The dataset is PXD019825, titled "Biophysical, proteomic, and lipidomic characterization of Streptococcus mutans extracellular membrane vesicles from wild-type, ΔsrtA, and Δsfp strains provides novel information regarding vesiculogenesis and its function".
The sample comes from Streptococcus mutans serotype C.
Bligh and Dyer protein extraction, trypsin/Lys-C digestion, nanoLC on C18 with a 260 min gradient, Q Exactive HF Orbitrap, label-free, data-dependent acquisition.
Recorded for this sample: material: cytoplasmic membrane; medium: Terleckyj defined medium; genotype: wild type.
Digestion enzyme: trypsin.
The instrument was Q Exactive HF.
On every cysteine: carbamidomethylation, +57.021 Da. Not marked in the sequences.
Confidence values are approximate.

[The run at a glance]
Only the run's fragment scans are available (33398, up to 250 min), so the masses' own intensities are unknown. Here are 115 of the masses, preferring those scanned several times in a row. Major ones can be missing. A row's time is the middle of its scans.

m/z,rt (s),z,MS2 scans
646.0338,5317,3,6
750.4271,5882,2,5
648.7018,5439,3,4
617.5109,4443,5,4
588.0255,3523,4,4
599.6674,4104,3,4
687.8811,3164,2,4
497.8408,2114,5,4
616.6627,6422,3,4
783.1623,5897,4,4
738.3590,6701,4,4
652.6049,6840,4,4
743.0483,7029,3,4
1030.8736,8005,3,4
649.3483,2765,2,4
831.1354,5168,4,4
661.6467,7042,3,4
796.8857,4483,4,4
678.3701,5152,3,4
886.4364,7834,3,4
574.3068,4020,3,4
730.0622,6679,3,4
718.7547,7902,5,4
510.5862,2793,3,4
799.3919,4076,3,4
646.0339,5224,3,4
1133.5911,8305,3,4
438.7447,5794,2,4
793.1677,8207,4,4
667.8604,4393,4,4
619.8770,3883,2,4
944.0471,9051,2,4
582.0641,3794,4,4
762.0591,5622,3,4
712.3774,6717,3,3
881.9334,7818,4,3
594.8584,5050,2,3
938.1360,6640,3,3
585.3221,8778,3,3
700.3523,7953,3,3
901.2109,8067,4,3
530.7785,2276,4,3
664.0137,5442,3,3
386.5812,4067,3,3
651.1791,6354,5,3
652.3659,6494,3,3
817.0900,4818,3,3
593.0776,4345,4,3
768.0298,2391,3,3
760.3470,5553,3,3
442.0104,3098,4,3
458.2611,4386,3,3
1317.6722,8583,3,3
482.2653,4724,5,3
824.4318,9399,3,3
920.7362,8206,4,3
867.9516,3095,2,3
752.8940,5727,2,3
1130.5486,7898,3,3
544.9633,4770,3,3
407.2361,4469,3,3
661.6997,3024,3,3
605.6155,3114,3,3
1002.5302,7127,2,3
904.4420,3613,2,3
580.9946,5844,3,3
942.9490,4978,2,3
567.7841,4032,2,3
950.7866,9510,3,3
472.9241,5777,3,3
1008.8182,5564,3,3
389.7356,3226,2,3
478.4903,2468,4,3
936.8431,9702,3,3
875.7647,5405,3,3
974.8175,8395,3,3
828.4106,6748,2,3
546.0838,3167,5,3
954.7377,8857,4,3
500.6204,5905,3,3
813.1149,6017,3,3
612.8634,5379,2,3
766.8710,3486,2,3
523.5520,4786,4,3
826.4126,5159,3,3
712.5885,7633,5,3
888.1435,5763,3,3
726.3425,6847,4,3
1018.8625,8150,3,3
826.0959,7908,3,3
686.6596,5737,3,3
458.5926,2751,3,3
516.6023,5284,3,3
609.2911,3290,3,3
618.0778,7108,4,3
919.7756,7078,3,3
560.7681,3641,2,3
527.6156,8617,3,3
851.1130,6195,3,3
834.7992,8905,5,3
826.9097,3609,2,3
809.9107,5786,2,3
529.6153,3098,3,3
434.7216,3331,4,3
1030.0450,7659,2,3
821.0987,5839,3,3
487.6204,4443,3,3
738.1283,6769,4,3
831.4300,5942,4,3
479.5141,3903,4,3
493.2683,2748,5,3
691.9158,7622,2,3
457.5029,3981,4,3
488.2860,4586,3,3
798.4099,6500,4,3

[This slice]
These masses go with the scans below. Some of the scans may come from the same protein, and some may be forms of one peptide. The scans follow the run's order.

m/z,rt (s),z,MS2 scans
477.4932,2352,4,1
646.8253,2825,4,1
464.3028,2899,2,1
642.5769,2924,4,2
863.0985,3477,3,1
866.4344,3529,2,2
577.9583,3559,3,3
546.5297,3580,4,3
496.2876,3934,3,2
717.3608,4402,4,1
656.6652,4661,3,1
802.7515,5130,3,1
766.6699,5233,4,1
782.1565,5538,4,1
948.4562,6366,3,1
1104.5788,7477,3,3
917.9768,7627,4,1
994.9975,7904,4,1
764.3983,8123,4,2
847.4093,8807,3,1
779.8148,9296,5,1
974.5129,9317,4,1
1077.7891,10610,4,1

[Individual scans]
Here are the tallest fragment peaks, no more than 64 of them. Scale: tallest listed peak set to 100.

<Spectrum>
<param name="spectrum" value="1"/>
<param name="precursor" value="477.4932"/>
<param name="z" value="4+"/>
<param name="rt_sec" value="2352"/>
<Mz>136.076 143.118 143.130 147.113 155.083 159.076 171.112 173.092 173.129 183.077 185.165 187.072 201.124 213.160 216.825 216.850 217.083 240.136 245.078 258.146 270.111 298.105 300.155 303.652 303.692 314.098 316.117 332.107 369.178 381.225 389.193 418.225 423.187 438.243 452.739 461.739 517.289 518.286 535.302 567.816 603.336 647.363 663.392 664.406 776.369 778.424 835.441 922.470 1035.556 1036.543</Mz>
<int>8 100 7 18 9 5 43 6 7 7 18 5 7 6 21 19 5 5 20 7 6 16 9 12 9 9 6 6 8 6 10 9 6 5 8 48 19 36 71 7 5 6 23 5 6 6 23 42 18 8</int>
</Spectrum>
Peak labels: 147.113 (y1 +K), 381.225 (y3 +PH), 438.243 (y4 +G), 535.302 (y5 +P), 663.392 (y6 +K), 778.424 (y7 +D), 835.441 (y8 +G), 418.225 (y8++), 922.470 (y9 +S), 461.739 (y9++), 1035.556 (y10 +L), 518.286 (y10++), 567.816 (y11++ +V), 603.336 (y12++ +A), 171.112 (b2 +GL), 300.155 (b3 +E), 452.739 (y9-H2O++), 143.118 (a2), 155.083 (internal PG), 159.076 (internal SA), 173.129 (internal LS-CO), 185.165 (internal VL-CO), 187.072 (internal AD), 201.124 (internal LS), 213.160 (internal VL), 217.083 (internal ES), 240.136 (internal SAV-H2O), 245.078 (internal DE), 258.146 (internal SAV), 314.098 (internal DES-H2O), 332.107 (internal DES), 389.193 (internal PGPH)
Rank 1: GLEADESAVLSGDKPGPHK [99%]

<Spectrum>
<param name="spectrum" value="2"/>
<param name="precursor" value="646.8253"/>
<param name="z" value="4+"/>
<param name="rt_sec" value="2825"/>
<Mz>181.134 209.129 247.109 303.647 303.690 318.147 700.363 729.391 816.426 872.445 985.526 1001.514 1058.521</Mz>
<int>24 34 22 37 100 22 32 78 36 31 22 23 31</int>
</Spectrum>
Peak labels: 729.391 (y6), 816.426 (y7 +S), 1001.514 (y9 +NA), 1058.521 (y10 +G), 247.109 (b2 +VM(+15.99)), 318.147 (b3 +A)
Rank 1: VM(+15.99)APNDPDRTVTVIGNASPDDKVR with an M+1 precursor [80%] or VM(+15.99)APN(+0.98)DPDRTVTVIGNASPDDKVR [10%]
A deamidated peptide is hard to tell from a heavier isotope of the unmodified one.

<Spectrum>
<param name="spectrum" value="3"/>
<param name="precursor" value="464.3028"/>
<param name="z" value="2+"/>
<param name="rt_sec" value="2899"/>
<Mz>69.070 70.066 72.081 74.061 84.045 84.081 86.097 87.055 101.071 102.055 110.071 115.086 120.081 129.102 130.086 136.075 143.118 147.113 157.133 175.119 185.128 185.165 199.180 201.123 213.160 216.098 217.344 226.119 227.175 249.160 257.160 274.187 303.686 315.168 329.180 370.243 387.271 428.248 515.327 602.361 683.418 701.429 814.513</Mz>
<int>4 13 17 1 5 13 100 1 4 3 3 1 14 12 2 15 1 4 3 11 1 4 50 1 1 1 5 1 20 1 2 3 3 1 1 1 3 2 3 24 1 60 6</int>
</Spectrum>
Peak labels: 175.119 (y1 +R), 274.187 (y2 +V), 387.271 (y3 +L), 515.327 (y4 +Q), 602.361 (y5 +S), 701.429 (y6 +V), 814.513 (y7 +I), 227.175 (b2 +II), 257.160 (y2-NH3), 370.243 (y3-NH3), 683.418 (y6-H2O), 199.180 (a2), 185.165 (internal IV-CO), 213.160 (internal IV), 216.098 (internal SQ), 315.168 (internal VSQ), 329.180 (internal SQL), 428.248 (internal IVSQ), 72.081 (imm V), 84.045 (imm Q-NH3), 86.097 (imm L/I), 101.071 (imm Q)
Rank 1: IIVSQLVR [99%]

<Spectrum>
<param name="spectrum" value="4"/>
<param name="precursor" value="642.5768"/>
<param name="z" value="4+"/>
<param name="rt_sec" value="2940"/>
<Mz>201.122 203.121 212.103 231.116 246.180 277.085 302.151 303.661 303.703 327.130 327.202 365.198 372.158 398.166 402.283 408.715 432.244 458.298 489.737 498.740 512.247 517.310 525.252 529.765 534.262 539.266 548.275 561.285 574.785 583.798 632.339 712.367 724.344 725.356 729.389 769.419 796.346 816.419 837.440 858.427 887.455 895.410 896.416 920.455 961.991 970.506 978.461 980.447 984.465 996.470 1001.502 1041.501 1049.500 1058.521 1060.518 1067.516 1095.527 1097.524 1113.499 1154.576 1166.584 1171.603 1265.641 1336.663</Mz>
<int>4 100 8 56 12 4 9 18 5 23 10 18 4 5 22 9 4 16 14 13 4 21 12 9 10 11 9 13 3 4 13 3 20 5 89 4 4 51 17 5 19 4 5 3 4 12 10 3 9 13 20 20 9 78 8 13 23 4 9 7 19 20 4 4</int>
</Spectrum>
Peak labels: 402.283 (y3 +KVR), 517.310 (y4 +D), 632.339 (y5 +D), 729.389 (y6 +P), 365.198 (y6++), 816.419 (y7 +S), 408.715 (y7++), 887.455 (y8 +A), 1001.502 (y9 +N), 1058.521 (y10 +G), 529.765 (y10++), 1171.603 (y11 +I), 970.506 (y18++), 231.116 (b2 +VM), 302.151 (b3 +A), 996.470 (b9), 498.740 (b9++), 712.367 (y6-NH3), 984.465 (y9-NH3), 1041.501 (y10-NH3), 1154.576 (y11-NH3), 961.991 (y18-NH3++), 978.461 (b9-H2O), 203.121 (a2), 201.122 (internal TV), 212.103 (internal PN), 327.130 (internal PND), 398.166 (internal APND)
Rank 1: VMAPNDPDRTVTVIGNASPDDKVR [99%]

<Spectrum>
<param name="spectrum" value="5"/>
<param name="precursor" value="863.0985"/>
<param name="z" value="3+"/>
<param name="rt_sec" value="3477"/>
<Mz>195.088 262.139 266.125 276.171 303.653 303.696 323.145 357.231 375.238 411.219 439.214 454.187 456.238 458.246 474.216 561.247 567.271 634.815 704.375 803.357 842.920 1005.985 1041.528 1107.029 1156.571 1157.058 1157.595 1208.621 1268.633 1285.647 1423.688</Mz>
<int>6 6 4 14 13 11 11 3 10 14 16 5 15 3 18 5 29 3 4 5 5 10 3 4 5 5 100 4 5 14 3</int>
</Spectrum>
Peak labels: 262.139 (y2 +DK), 474.216 (y4 +PD), 561.247 (y5 +S), 803.357 (y8 +GNA), 842.920 (y16++), 1005.985 (y19++ +PND), 1041.528 (y20++ +A), 1107.029 (y21++ +M), 1156.571 (y22++ +V), 276.171 (b2 +FK), 375.238 (b3 +V), 357.231 (b3-H2O)
Rank 1: FKVMAPNDPDRTVTVIGNASPDDK [90%]
Likely also present: IMGHQPENIVVEMAR (2+), giving 439.214 (b4), 567.271 (b5), 704.375 (y6), 1157.595 (y10), 1285.647 (y11)

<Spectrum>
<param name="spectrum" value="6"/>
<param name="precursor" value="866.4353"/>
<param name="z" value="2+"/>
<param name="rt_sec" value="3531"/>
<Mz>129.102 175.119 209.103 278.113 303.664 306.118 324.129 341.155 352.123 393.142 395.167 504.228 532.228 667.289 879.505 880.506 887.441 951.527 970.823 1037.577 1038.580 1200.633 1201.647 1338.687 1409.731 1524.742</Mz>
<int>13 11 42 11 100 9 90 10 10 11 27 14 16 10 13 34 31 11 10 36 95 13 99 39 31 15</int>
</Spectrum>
Peak labels: 175.119 (y1 +R), 879.505 (y7), 1037.577 (y9 +SA), 1200.633 (y10 +Y), 209.103 (b2 +AH), 324.129 (b3 +D), 395.167 (b4 +A), 532.228 (b5 +H), 306.118 (b3-H2O), 504.228 (a5)
Rank 1: AHDAHYSAPIFVTFR [99%]

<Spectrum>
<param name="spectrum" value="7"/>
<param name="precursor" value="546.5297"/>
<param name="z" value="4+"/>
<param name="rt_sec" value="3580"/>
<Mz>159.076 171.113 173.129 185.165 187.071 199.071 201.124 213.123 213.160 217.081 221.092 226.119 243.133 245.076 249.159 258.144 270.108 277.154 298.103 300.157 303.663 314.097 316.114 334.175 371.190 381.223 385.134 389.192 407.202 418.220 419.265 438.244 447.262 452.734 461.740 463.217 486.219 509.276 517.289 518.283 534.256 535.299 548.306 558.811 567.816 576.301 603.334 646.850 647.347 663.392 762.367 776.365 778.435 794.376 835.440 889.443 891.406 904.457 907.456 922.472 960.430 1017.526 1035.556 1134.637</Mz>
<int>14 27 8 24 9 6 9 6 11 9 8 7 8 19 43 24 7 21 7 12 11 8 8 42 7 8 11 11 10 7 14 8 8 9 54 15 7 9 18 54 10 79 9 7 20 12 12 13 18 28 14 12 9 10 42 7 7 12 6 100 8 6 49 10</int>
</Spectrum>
Relative to scan 1, the neutral mass is about 276.15 Da heavier. The peaks in common include scan 1's y8, y8++, y9, y9++, y10, y10++, y11++ and y12++. Shifted by that mass: scan 1's b2 to 447.262 (b4 here), b3 to 576.301 (b5 here).
Peak labels: 381.223 (y3 +PHK), 438.244 (y4 +G), 535.299 (y5 +P), 663.392 (y6 +K), 835.440 (y8 +GD), 418.220 (y8++), 922.472 (y9 +S), 461.740 (y9++), 1035.556 (y10 +L), 518.283 (y10++), 567.816 (y11++ +V), 603.334 (y12++ +A), 646.850 (y13++ +S), 277.154 (b2 +IY), 334.175 (b3 +G), 447.262 (b4 +L), 576.301 (b5 +E), 762.367 (b7 +AD), 891.406 (b8 +E), 904.457 (y9-H2O), 452.734 (y9-H2O++), 509.276 (y10-H2O++), 558.811 (y11-H2O++), 960.430 (b9-H2O), 249.159 (a2), 419.265 (a4), 548.306 (a5), 159.076 (internal SA), 171.113 (internal GL), 173.129 (internal LS-CO), 185.165 (internal VL-CO), 187.071 (internal AD), 199.071 (internal ES-H2O), 201.124 (internal LS), 213.160 (internal VL), 217.081 (internal ES), 221.092 (internal YG), 243.133 (internal LE), 245.076 (internal DE), 258.144 (internal SAV), 298.103 (internal EAD-H2O), 300.157 (internal GLE), 316.114 (internal EAD), 371.190 (internal GLEA), 389.192 (internal PGPH), 463.217 (internal YGLE), 647.347 (y13++ iso1)
Rank 1: IYGLEADESAVLSGDKPGPHK [99%]

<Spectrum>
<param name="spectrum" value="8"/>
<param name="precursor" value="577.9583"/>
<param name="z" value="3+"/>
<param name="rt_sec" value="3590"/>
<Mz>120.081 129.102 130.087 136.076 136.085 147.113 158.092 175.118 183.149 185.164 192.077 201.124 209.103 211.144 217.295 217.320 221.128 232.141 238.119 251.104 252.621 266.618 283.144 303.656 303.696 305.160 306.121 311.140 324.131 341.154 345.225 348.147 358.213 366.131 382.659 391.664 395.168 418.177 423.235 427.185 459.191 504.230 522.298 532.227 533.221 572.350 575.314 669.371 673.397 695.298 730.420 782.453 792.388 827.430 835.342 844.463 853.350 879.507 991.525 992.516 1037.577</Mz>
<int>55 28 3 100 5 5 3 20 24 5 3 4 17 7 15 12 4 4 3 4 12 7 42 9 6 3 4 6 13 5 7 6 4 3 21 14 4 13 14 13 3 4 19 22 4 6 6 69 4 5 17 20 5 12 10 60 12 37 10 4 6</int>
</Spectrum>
The same neutral mass as scan 6, in a different charge state. Shared peaks include scan 6's b2, b3, b4, b5, y1, y7 and y9.
Peak labels: 175.118 (y1 +R), 423.235 (y3 +TF), 522.298 (y4 +V), 669.371 (y5 +F), 782.453 (y6 +I), 879.507 (y7 +P), 1037.577 (y9 +SA), 209.103 (b2 +AH), 324.131 (b3 +D), 395.168 (b4 +A), 532.227 (b5 +H), 266.618 (b5++), 695.298 (b6 +Y), 348.147 (b6++), 391.664 (b7++ +S), 853.350 (b8 +A), 427.185 (b8++), 158.092 (y1-NH3), 305.160 (y2-NH3), 306.121 (b3-H2O), 382.659 (b7-H2O++), 835.342 (b8-H2O), 418.177 (b8-H2O++), 504.230 (a5), 183.149 (internal PI-CO), 201.124 (internal VT), 211.144 (internal PI), 251.104 (internal YS), 358.213 (internal PIF), 120.081 (imm F), 136.076 (imm Y)
Rank 1: AHDAHYSAPIFVTFR [99%]

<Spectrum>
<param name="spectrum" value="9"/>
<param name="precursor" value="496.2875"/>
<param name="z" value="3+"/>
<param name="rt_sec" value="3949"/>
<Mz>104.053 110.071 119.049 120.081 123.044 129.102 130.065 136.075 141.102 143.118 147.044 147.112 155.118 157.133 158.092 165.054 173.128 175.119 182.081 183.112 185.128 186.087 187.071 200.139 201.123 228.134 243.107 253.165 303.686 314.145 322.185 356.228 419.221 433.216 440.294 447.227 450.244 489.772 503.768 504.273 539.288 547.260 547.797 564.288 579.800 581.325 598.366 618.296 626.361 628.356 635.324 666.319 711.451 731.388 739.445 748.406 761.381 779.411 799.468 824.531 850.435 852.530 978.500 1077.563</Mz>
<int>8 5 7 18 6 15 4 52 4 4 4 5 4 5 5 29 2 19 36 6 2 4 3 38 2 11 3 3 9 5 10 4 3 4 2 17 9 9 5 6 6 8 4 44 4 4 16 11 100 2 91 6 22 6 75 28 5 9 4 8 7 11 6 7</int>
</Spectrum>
Peak labels: 175.119 (y1 +R), 322.185 (y2 +F), 450.244 (y3 +Q), 564.288 (y4 +N), 635.324 (y5 +A), 748.406 (y6 +L), 440.294 (b4), 626.361 (b6 +GE), 739.445 (b7 +L), 852.530 (b8 +L), 158.092 (y1-NH3), 433.216 (y3-NH3), 547.260 (y4-NH3), 618.296 (y5-NH3), 731.388 (y6-NH3), 253.165 (b2-NH3), 598.366 (a6), 711.451 (a7), 824.531 (a8), 157.133 (internal LA-CO), 185.128 (internal LA), 186.087 (internal AN), 187.071 (internal GE), 228.134 (internal AVG), 243.107 (internal NQ), 314.145 (internal ANQ), 120.081 (imm F)
Rank 1: IRAVGELLANQFR [99%]

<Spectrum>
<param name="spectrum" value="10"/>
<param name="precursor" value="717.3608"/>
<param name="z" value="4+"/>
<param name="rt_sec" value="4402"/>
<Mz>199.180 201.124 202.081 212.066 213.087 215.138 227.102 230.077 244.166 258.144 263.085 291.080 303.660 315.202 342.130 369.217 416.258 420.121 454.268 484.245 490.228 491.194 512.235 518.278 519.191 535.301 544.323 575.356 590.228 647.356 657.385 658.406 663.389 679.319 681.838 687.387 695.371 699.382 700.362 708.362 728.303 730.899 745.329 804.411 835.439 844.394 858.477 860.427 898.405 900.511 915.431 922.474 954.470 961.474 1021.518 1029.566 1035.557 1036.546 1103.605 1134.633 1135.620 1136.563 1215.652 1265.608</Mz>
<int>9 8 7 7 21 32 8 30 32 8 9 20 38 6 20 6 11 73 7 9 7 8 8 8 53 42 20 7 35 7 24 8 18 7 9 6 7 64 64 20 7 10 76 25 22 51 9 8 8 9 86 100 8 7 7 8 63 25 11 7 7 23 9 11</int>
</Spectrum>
Peak labels: 535.301 (y5), 663.389 (y6 +K), 835.439 (y8 +GD), 922.474 (y9 +S), 1035.557 (y10 +L), 518.278 (y10++), 1134.633 (y11 +V), 804.411 (y16++), 230.077 (b2 +DN), 860.427 (y17-NH3++), 212.066 (b2-H2O), 202.081 (a2), 258.144 (internal SAV), 454.268 (internal PDIK)
Rank 1: DNPDIKIYGLEADESAVLSGDKPGPHK with an M+1 precursor [90%]

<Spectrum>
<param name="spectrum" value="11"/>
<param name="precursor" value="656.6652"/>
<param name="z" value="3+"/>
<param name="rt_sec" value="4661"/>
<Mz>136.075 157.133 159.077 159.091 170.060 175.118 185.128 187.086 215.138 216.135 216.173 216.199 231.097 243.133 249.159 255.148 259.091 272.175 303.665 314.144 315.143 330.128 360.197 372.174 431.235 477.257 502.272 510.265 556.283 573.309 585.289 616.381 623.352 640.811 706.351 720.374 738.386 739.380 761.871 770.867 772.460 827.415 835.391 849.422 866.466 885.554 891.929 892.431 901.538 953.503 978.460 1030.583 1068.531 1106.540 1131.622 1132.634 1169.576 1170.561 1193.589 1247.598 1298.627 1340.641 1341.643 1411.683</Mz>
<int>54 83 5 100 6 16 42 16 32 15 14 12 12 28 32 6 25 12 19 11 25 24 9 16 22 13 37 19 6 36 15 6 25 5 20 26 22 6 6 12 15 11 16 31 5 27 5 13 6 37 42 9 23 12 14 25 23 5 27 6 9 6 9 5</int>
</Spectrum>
Peak labels: 175.118 (y1 +R), 510.265 (y4 +AYT), 623.352 (y5 +I), 738.386 (y6 +D), 866.466 (y7 +K), 953.503 (y8 +S), 477.257 (y8++), 1068.531 (y9 +D), 1169.576 (y10 +T), 585.289 (y10++), 1298.627 (y11 +E), 1411.683 (y12 +L), 706.351 (y12++), 770.867 (y13++ +E), 827.415 (y14++ +L), 315.143 (b3 +GAW), 303.665 (y5-NH3++), 720.374 (y6-H2O), 640.811 (y11-H2O++), 761.871 (y13-H2O++), 372.174 (internal ELE), 136.075 (imm Y), 159.091 (imm W)
Rank 1: GAWLELETDSKDIAYTR [90%]

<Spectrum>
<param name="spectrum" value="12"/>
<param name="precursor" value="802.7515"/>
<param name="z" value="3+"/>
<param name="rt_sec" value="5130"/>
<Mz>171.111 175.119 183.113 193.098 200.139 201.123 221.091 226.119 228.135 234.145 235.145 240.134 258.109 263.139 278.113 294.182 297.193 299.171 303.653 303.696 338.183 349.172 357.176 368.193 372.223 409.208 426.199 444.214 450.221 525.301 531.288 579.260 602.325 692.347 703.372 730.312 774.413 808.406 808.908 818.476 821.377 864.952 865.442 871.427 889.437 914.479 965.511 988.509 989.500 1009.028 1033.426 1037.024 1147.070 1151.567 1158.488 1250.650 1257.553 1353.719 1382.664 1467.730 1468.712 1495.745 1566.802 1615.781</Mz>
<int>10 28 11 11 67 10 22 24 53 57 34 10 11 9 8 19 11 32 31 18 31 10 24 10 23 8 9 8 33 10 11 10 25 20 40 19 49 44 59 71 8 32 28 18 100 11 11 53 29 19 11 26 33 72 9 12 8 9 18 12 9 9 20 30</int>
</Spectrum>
Peak labels: 234.145 (y2 +SK), 349.172 (y3 +D), 450.221 (y4 +T), 579.260 (y5 +E), 692.347 (y6 +L), 821.377 (y7 +E), 1615.781 (y14), 808.406 (y14++), 864.952 (y15++ +I), 1037.024 (y19++), 1147.070 (y21++ +GY), 171.111 (b2 +IG), 914.479 (b17++), 278.113 (internal GYG), 808.908 (y14++ iso1)
Rank 1: IGYGSTVIPNRGAWLELETDSK [99%]

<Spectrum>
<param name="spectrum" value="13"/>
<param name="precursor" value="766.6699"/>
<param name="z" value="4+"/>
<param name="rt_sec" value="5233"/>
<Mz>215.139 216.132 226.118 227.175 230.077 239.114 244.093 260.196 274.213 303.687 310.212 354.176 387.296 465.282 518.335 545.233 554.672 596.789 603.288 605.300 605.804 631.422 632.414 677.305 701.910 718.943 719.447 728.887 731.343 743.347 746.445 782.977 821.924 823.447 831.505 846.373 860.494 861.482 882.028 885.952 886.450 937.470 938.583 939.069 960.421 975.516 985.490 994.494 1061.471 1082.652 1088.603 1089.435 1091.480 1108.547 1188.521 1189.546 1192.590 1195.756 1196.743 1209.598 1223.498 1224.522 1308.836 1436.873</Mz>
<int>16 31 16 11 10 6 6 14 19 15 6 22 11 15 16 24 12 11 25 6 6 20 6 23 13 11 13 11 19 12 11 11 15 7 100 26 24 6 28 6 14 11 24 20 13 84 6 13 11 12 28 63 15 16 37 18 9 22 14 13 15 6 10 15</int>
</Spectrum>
Peak labels: 260.196 (y2 +IK), 1082.652 (y10), 1195.756 (y11 +I), 1308.836 (y12 +I), 1436.873 (y13 +Q), 718.943 (y13++), 782.977 (y14++ +Q), 831.505 (y15++ +P), 554.672 (y15+++), 882.028 (y16++ +T), 938.583 (y17++ +L), 603.288 (b5), 731.343 (b6 +Q), 846.373 (b7 +D), 960.421 (b8 +N), 545.233 (b9++ +E), 1188.521 (b10 +V), 354.176 (internal PQQ), 719.447 (y13++ iso1)
Rank 1: ERMSVQDNEVLTPQQIINIRPVTAAIK [99%]

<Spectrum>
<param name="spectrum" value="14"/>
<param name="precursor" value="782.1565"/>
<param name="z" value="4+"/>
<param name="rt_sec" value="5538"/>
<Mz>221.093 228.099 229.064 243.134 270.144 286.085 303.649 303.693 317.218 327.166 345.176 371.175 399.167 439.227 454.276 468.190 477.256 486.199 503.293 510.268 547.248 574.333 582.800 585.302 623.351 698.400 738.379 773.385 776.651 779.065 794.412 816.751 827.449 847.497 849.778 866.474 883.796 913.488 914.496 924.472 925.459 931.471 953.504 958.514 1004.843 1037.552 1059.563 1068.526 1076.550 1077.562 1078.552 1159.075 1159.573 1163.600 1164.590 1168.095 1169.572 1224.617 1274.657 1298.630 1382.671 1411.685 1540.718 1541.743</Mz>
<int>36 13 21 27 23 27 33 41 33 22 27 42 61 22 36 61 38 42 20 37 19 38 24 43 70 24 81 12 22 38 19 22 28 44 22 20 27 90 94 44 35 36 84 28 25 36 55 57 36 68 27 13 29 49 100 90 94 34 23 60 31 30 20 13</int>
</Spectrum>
Against scan 12, this peptide measures about 719.36 Da heavier. The peaks in common include scan 12's b17++. Moved by the same mass: scan 12's y2 to 953.504 (y8 here), y3 to 1068.526 (y9 here), y4 to 1169.572 (y10 here), y5 to 1298.630 (y11 here), y6 to 1411.685 (y12 here).
Peak labels: 439.227 (y3 +YTR), 510.268 (y4 +A), 623.351 (y5 +I), 738.379 (y6 +D), 866.474 (y7 +K), 953.504 (y8 +S), 477.256 (y8++), 1068.526 (y9 +D), 1169.572 (y10 +T), 585.302 (y10++), 1298.630 (y11 +E), 1411.685 (y12 +L), 1540.718 (y13 +E), 1168.095 (y20++), 779.065 (y20+++), 1224.617 (y21++ +I), 816.751 (y21+++), 849.778 (y22+++ +V), 931.471 (y25+++ +GST), 1004.843 (y27+++ +GY), 914.496 (b17++), 1159.075 (y20-H2O++), 1159.573 (y20-NH3++), 1078.552 (b20-NH3++), 221.093 (internal GY), 243.134 (internal LE), 345.176 (internal GSTV)
Rank 1: IGYGSTVIPNRGAWLELETDSKDIAYTR [99%]

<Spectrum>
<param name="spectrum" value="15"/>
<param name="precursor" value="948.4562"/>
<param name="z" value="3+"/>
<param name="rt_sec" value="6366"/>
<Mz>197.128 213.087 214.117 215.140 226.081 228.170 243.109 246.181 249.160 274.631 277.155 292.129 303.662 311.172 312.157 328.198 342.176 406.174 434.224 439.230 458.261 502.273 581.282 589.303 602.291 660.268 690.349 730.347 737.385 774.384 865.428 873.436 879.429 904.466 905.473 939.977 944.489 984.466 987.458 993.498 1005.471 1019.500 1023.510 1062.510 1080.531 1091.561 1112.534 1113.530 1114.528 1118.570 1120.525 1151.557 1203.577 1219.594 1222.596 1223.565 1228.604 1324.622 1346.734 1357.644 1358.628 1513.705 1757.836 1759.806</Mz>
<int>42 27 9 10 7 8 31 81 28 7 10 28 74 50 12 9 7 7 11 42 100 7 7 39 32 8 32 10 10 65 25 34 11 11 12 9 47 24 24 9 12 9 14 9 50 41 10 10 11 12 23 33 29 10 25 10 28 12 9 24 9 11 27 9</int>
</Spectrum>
Peak labels: 246.181 (y2 +VK), 458.261 (y4 +PD), 589.303 (y5 +M), 774.384 (y7 +GQ), 873.436 (y8 +V), 944.489 (y9 +A), 1091.561 (y10 +F), 1228.604 (y11 +H), 1357.644 (y12 +E), 1757.836 (y16), 879.429 (y16++), 993.498 (y18++ +EV), 197.128 (b2 +PV), 311.172 (b3 +N), 439.230 (b4 +Q), 602.291 (b5 +Y), 730.347 (b6 +Q), 987.458 (b8 +QE), 228.170 (y2-H2O), 984.466 (y18-H2O++), 1112.534 (y20-H2O++), 213.087 (internal PD), 214.117 (internal VN), 243.109 (internal NQ), 292.129 (internal QY), 312.157 (internal PDV), 342.176 (internal VNQ), 406.174 (internal NQY)
Rank 1: PVNQYQQEVGETLEHFAVGQMPDVK [99%]
Likely also present: TIAAAQYASGADVIYQAAGGTGAGVFSEAK (3+), giving 215.140 (b2), 434.224 (y4), 737.385 (y7), 1023.510 (y11), 1080.531 (y12), 1120.525 (b12), 1219.594 (b13)

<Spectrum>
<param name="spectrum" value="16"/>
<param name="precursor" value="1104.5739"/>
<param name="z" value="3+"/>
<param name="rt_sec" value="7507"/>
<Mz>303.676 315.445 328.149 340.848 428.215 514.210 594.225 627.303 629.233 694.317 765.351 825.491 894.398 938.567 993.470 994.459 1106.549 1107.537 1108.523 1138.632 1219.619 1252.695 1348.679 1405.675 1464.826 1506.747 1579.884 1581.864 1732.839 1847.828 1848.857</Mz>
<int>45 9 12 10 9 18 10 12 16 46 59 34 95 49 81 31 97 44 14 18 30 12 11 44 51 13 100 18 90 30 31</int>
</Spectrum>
Peak labels: 694.317 (y6), 765.351 (y7 +A), 894.398 (y8 +E), 993.470 (y9 +V), 1106.549 (y10 +L), 1219.619 (y11 +I), 1348.679 (y12 +E), 1405.675 (y13 +G), 1506.747 (y14 +T), 1732.839 (y16 +PE), 825.491 (b7), 938.567 (b8 +I), 1252.695 (b11 +AEN), 1464.826 (b13 +LV), 1579.884 (b14 +D), 328.149 (internal PET), 428.215 (internal IAEN), 514.210 (internal PETGE)
Rank 1: TRLLNQVIAENLVDPETGEILVEAGTEMTR [90%]

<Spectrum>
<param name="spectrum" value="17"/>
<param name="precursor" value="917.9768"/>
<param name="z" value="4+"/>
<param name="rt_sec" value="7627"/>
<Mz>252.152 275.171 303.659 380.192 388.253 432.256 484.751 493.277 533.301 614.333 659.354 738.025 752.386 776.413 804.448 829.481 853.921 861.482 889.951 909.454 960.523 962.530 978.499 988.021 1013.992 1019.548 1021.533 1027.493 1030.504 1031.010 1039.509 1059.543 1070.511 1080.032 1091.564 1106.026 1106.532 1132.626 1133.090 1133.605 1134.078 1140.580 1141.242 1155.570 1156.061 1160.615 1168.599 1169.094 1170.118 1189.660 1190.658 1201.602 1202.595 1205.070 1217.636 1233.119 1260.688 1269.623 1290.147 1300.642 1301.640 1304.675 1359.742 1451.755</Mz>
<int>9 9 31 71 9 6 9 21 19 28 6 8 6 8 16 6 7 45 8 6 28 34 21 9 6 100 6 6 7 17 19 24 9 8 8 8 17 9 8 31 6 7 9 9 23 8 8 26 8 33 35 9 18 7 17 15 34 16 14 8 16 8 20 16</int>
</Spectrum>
Peak labels: 432.256 (y4), 533.301 (y5 +T), 804.448 (y8 +GTI), 861.482 (y9 +G), 962.530 (y10 +T), 1019.548 (y11 +G), 1132.626 (y12 +I), 1189.660 (y13 +G), 1260.688 (y14 +A), 1359.742 (y15 +V), 1059.543 (y23++), 1133.090 (y24++ +F), 1168.599 (y25++ +A), 1233.119 (y26++ +E), 380.192 (b3 +IHE), 493.277 (b4 +L), 752.386 (b7 +TTG), 978.499 (b9 +PE), 1091.564 (b10 +I), 776.413 (b14++), 1070.511 (b20++), 1106.026 (b21++ +A), 1155.570 (b22++ +V), 1106.532 (b21++ iso1), 1190.658 (y13 iso1)
Rank 1: IHELTTGPEILEAFGSHGLDAVVAGIGTGGTITGISR and a sodium ion in place of a proton (+21.982 Da), position not fixed by the fragments [90%]

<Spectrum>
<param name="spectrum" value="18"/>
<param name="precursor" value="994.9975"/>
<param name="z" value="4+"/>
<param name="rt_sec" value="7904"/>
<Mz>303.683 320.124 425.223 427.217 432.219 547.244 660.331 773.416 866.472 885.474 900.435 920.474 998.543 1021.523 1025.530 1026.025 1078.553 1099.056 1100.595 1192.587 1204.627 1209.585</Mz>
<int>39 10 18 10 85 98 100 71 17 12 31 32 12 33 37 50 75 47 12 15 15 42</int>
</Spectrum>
Peak labels: 432.219 (y4), 547.244 (y5 +N(+0.98)), 660.331 (y6 +I), 773.416 (y7 +I), 920.474 (y8 +F), 1021.523 (y9 +T), 1078.553 (y10 +G), 1209.585 (y11 +M), 885.474 (b8), 998.543 (b9 +I), 1025.530 (b18++), 1099.056 (b19++ +F), 1192.587 (y11-NH3), 320.124 (internal FGD), 1026.025 (b18++ iso1)
Rank 1: LINKETGEIKTQEVFFGDFPLMTEMGTFIIN(+0.98)GAER [90%]

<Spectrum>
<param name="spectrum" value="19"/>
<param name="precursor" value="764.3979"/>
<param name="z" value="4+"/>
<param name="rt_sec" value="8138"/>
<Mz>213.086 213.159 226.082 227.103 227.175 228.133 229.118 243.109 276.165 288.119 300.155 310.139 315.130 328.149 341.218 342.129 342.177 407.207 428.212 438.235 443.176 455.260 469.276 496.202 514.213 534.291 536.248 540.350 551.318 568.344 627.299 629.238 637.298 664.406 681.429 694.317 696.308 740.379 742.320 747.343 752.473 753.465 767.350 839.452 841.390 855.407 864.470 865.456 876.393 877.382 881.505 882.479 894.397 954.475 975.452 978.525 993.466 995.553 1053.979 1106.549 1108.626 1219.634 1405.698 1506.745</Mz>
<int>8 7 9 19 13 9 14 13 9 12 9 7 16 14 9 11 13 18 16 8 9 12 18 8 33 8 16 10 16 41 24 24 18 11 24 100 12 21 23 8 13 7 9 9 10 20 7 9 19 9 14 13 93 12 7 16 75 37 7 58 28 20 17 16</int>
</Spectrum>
Relative to scan 16, the neutral mass is about 257.14 Da lighter. Recurring here: that scan's y6, y8, y9, y10, y11, y13 and y14. Shifted by that mass: that scan's b7 to 568.344 (b5 here), b8 to 681.429 (b6 here), b11 to 995.553 (b9 here).
Peak labels: 276.165 (y2 +TR), 407.207 (y3 +M), 536.248 (y4 +E), 637.298 (y5 +T), 694.317 (y6 +G), 894.397 (y8 +EA), 993.466 (y9 +V), 1106.549 (y10 +L), 1219.634 (y11 +I), 1405.698 (y13 +GE), 1506.745 (y14 +T), 227.175 (b2 +LL), 341.218 (b3 +N), 469.276 (b4 +Q), 568.344 (b5 +V), 681.429 (b6 +I), 752.473 (b7 +A), 881.505 (b8 +E), 995.553 (b9 +N), 1108.626 (b10 +L), 747.343 (y7-H2O), 876.393 (y8-H2O), 975.452 (y9-H2O), 551.318 (b5-NH3), 664.406 (b6-NH3), 978.525 (b9-NH3), 540.350 (a5), 213.086 (internal DP), 213.159 (internal VI), 227.103 (internal PE), 228.133 (internal LN), 229.118 (internal VE), 243.109 (internal NQ), 288.119 (internal ETG), 300.155 (internal GEI), 310.139 (internal PET-H2O), 315.130 (internal AEN), 328.149 (internal PET), 342.129 (internal DPE), 342.177 (internal NQV), 428.212 (internal IAEN), 443.176 (internal DPET), 455.260 (internal LNQV), 514.213 (internal PETGE), 627.299 (internal PETGEI)
Rank 1: LLNQVIAENLVDPETGEILVEAGTEMTR [99%]

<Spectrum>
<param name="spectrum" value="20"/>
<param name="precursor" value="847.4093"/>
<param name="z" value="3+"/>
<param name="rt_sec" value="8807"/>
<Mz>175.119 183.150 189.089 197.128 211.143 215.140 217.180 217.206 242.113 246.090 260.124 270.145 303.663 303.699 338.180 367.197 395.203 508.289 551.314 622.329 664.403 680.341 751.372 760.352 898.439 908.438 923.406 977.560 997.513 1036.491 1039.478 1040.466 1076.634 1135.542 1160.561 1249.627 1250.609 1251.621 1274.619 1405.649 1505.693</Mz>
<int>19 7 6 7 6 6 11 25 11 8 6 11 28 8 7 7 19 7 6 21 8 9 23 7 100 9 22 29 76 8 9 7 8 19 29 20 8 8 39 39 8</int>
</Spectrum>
Peak labels: 175.119 (y1 +R), 338.180 (y2 +Y), 395.203 (y3 +G), 508.289 (y4 +L), 622.329 (y5 +N), 751.372 (y6 +E), 898.439 (y7 +F), 997.513 (y8 +V), 1160.561 (y9 +Y), 1274.619 (y10 +N), 1405.649 (y11 +M), 189.089 (b2 +TS), 260.124 (b3 +A), 760.352 (b8), 923.406 (b9 +Y), 1036.491 (b10 +L), 1135.542 (b11 +V), 242.113 (b3-H2O), 246.090 (internal MN)
Rank 1: TSAATEAQYLVMNYVFENLGYR [99%]

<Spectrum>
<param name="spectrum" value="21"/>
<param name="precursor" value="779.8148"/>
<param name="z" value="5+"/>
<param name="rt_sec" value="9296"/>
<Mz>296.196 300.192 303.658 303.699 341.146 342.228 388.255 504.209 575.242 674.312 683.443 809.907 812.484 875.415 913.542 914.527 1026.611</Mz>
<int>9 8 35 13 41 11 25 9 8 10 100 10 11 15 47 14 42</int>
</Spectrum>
Peak labels: 388.255 (y3 +LQK), 683.443 (y6 +PVV), 342.228 (y6++), 812.484 (y7 +E), 913.542 (y8 +T), 1026.611 (y9 +L), 300.192 (b3 +SVI), 296.196 (internal PVV), 341.146 (internal PNE), 504.209 (internal PNEY), 575.242 (internal PNEYA), 674.312 (internal PNEYAV)
Rank 1: SVIDSIADYLDGDLNKIVYTPNEYAVLTEPVVLQK [60%] or none of these [40%]

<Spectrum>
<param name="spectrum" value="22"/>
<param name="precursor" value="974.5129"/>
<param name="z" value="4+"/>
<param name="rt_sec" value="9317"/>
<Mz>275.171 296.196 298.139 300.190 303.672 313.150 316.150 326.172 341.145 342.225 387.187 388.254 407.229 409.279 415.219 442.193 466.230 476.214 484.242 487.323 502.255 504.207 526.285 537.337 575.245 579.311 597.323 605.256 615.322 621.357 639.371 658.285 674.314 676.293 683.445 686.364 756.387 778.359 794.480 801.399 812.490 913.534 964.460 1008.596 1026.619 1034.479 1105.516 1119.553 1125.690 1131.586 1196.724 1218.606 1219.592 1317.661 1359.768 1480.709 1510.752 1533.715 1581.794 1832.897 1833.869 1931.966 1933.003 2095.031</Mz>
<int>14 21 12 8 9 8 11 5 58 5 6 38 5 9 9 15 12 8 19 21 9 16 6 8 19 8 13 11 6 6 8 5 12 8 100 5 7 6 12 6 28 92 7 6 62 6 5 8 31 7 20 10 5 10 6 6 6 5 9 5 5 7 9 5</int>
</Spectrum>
Peak labels: 275.171 (y2 +QK), 388.254 (y3 +L), 487.323 (y4 +V), 683.445 (y6 +PV), 342.225 (y6++), 812.490 (y7 +E), 913.534 (y8 +T), 1026.619 (y9 +L), 1125.690 (y10 +V), 1196.724 (y11 +A), 300.190 (b3 +SVI), 415.219 (b4 +D), 502.255 (b5 +S), 686.364 (b7 +IA), 801.399 (b8 +D), 964.460 (b9 +Y), 794.480 (y7-H2O), 484.242 (b5-H2O), 597.323 (b6-H2O), 296.196 (internal PVV), 298.139 (internal IDS-H2O), 313.150 (internal TPN), 316.150 (internal IDS), 326.172 (internal EPV), 341.145 (internal PNE), 387.187 (internal DSIA), 409.279 (internal PVVL), 442.193 (internal TPNE), 476.214 (internal YTPN), 504.207 (internal PNEY), 537.337 (internal PVVLQ), 575.245 (internal PNEYA), 674.314 (internal PNEYAV)
Rank 1: SVIDSIADYLDGDLNKIVYTPNEYAVLTEPVVLQK [99%]

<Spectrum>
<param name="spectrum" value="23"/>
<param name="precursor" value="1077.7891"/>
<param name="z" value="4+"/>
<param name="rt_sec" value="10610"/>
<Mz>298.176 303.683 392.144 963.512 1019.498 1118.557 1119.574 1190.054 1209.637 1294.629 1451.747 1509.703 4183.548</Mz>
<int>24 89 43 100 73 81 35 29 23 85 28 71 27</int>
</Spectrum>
Peak labels: 963.512 (y8), 1209.637 (y10 +FV), 1451.747 (y12 +LE), 1019.498 (b9), 1118.557 (b10 +V), 1509.703 (b13 +FED), 298.176 (internal PIS), 392.144 (internal FED)
Rank 1: DFLDTGLKEVFEDVLPISNFTDTMELEFVGYELKEPK [60%] or none of these [40%]

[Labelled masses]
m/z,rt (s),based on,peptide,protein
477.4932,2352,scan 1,GLEADESAVLSGDKPGPHK,cysK
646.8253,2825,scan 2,VM(+15.99)APNDPDRTVTVIGNASPDDKVR with an M+1 precursor (uncertain),rpoB
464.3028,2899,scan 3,IIVSQLVR,rpoB
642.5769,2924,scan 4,VMAPNDPDRTVTVIGNASPDDKVR,rpoB
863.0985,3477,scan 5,FKVMAPNDPDRTVTVIGNASPDDK,rpoB
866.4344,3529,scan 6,AHDAHYSAPIFVTFR,rpoB
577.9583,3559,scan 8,AHDAHYSAPIFVTFR,rpoB
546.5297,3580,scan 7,IYGLEADESAVLSGDKPGPHK,cysK
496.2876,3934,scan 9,IRAVGELLANQFR,rpoB
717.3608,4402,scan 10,DNPDIKIYGLEADESAVLSGDKPGPHK with an M+1 precursor,cysK
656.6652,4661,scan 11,GAWLELETDSKDIAYTR,rpoB
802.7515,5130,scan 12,IGYGSTVIPNRGAWLELETDSK,rpoB
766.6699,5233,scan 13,ERMSVQDNEVLTPQQIINIRPVTAAIK,rpoB
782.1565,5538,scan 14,IGYGSTVIPNRGAWLELETDSKDIAYTR,rpoB
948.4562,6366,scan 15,PVNQYQQEVGETLEHFAVGQMPDVK,GNAT family N-acetyltransferase (A0AAX1K5E1)
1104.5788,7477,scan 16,TRLLNQVIAENLVDPETGEILVEAGTEMTR,rpoB
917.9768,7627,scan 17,IHELTTGPEILEAFGSHGLDAVVAGIGTGGTITGISR with a sodium ion in place of a proton (+21.982 Da); the site is not settled,cysK
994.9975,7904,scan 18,LINKETGEIKTQEVFFGDFPLMTEMGTFIIN(+0.98)GAER,rpoB
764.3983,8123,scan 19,LLNQVIAENLVDPETGEILVEAGTEMTR,rpoB
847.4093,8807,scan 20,TSAATEAQYLVMNYVFENLGYR,GNAT family N-acetyltransferase (A0AAX1K5E1)
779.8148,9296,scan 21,SVIDSIADYLDGDLNKIVYTPNEYAVLTEPVVLQK (uncertain),"rpoB, if the peptide is right"
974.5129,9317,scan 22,SVIDSIADYLDGDLNKIVYTPNEYAVLTEPVVLQK,rpoB
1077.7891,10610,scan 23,DFLDTGLKEVFEDVLPISNFTDTMELEFVGYELKEPK (uncertain),"rpoB, if the peptide is right"

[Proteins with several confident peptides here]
- Scans 1, 7, 10 and 17: 4 peptides of Cysteine synthase (cysK, A0AAX1JZP6). These scans cover residues 153-189 and 194-220 of its 308 residues.
- Scans 2, 3, 4, 5, 6, 8, 9, 11, 12, 13, 14, 16, 18, 19 and 22: 13 peptides of DNA-directed RNA polymerase subunit beta (rpoB, Q8DS46). These scans cover residues 83-140, 156-183, 288-378, 413-425 and 437-463 of its 1187 residues. Scans 21 and 23 may belong here too.
- Scans 15 and 20: 2 peptides of GNAT family N-acetyltransferase (IGS65_003880, A0AAX1K5E1). These scans cover residues 2-26 and 130-151 of its 231 residues.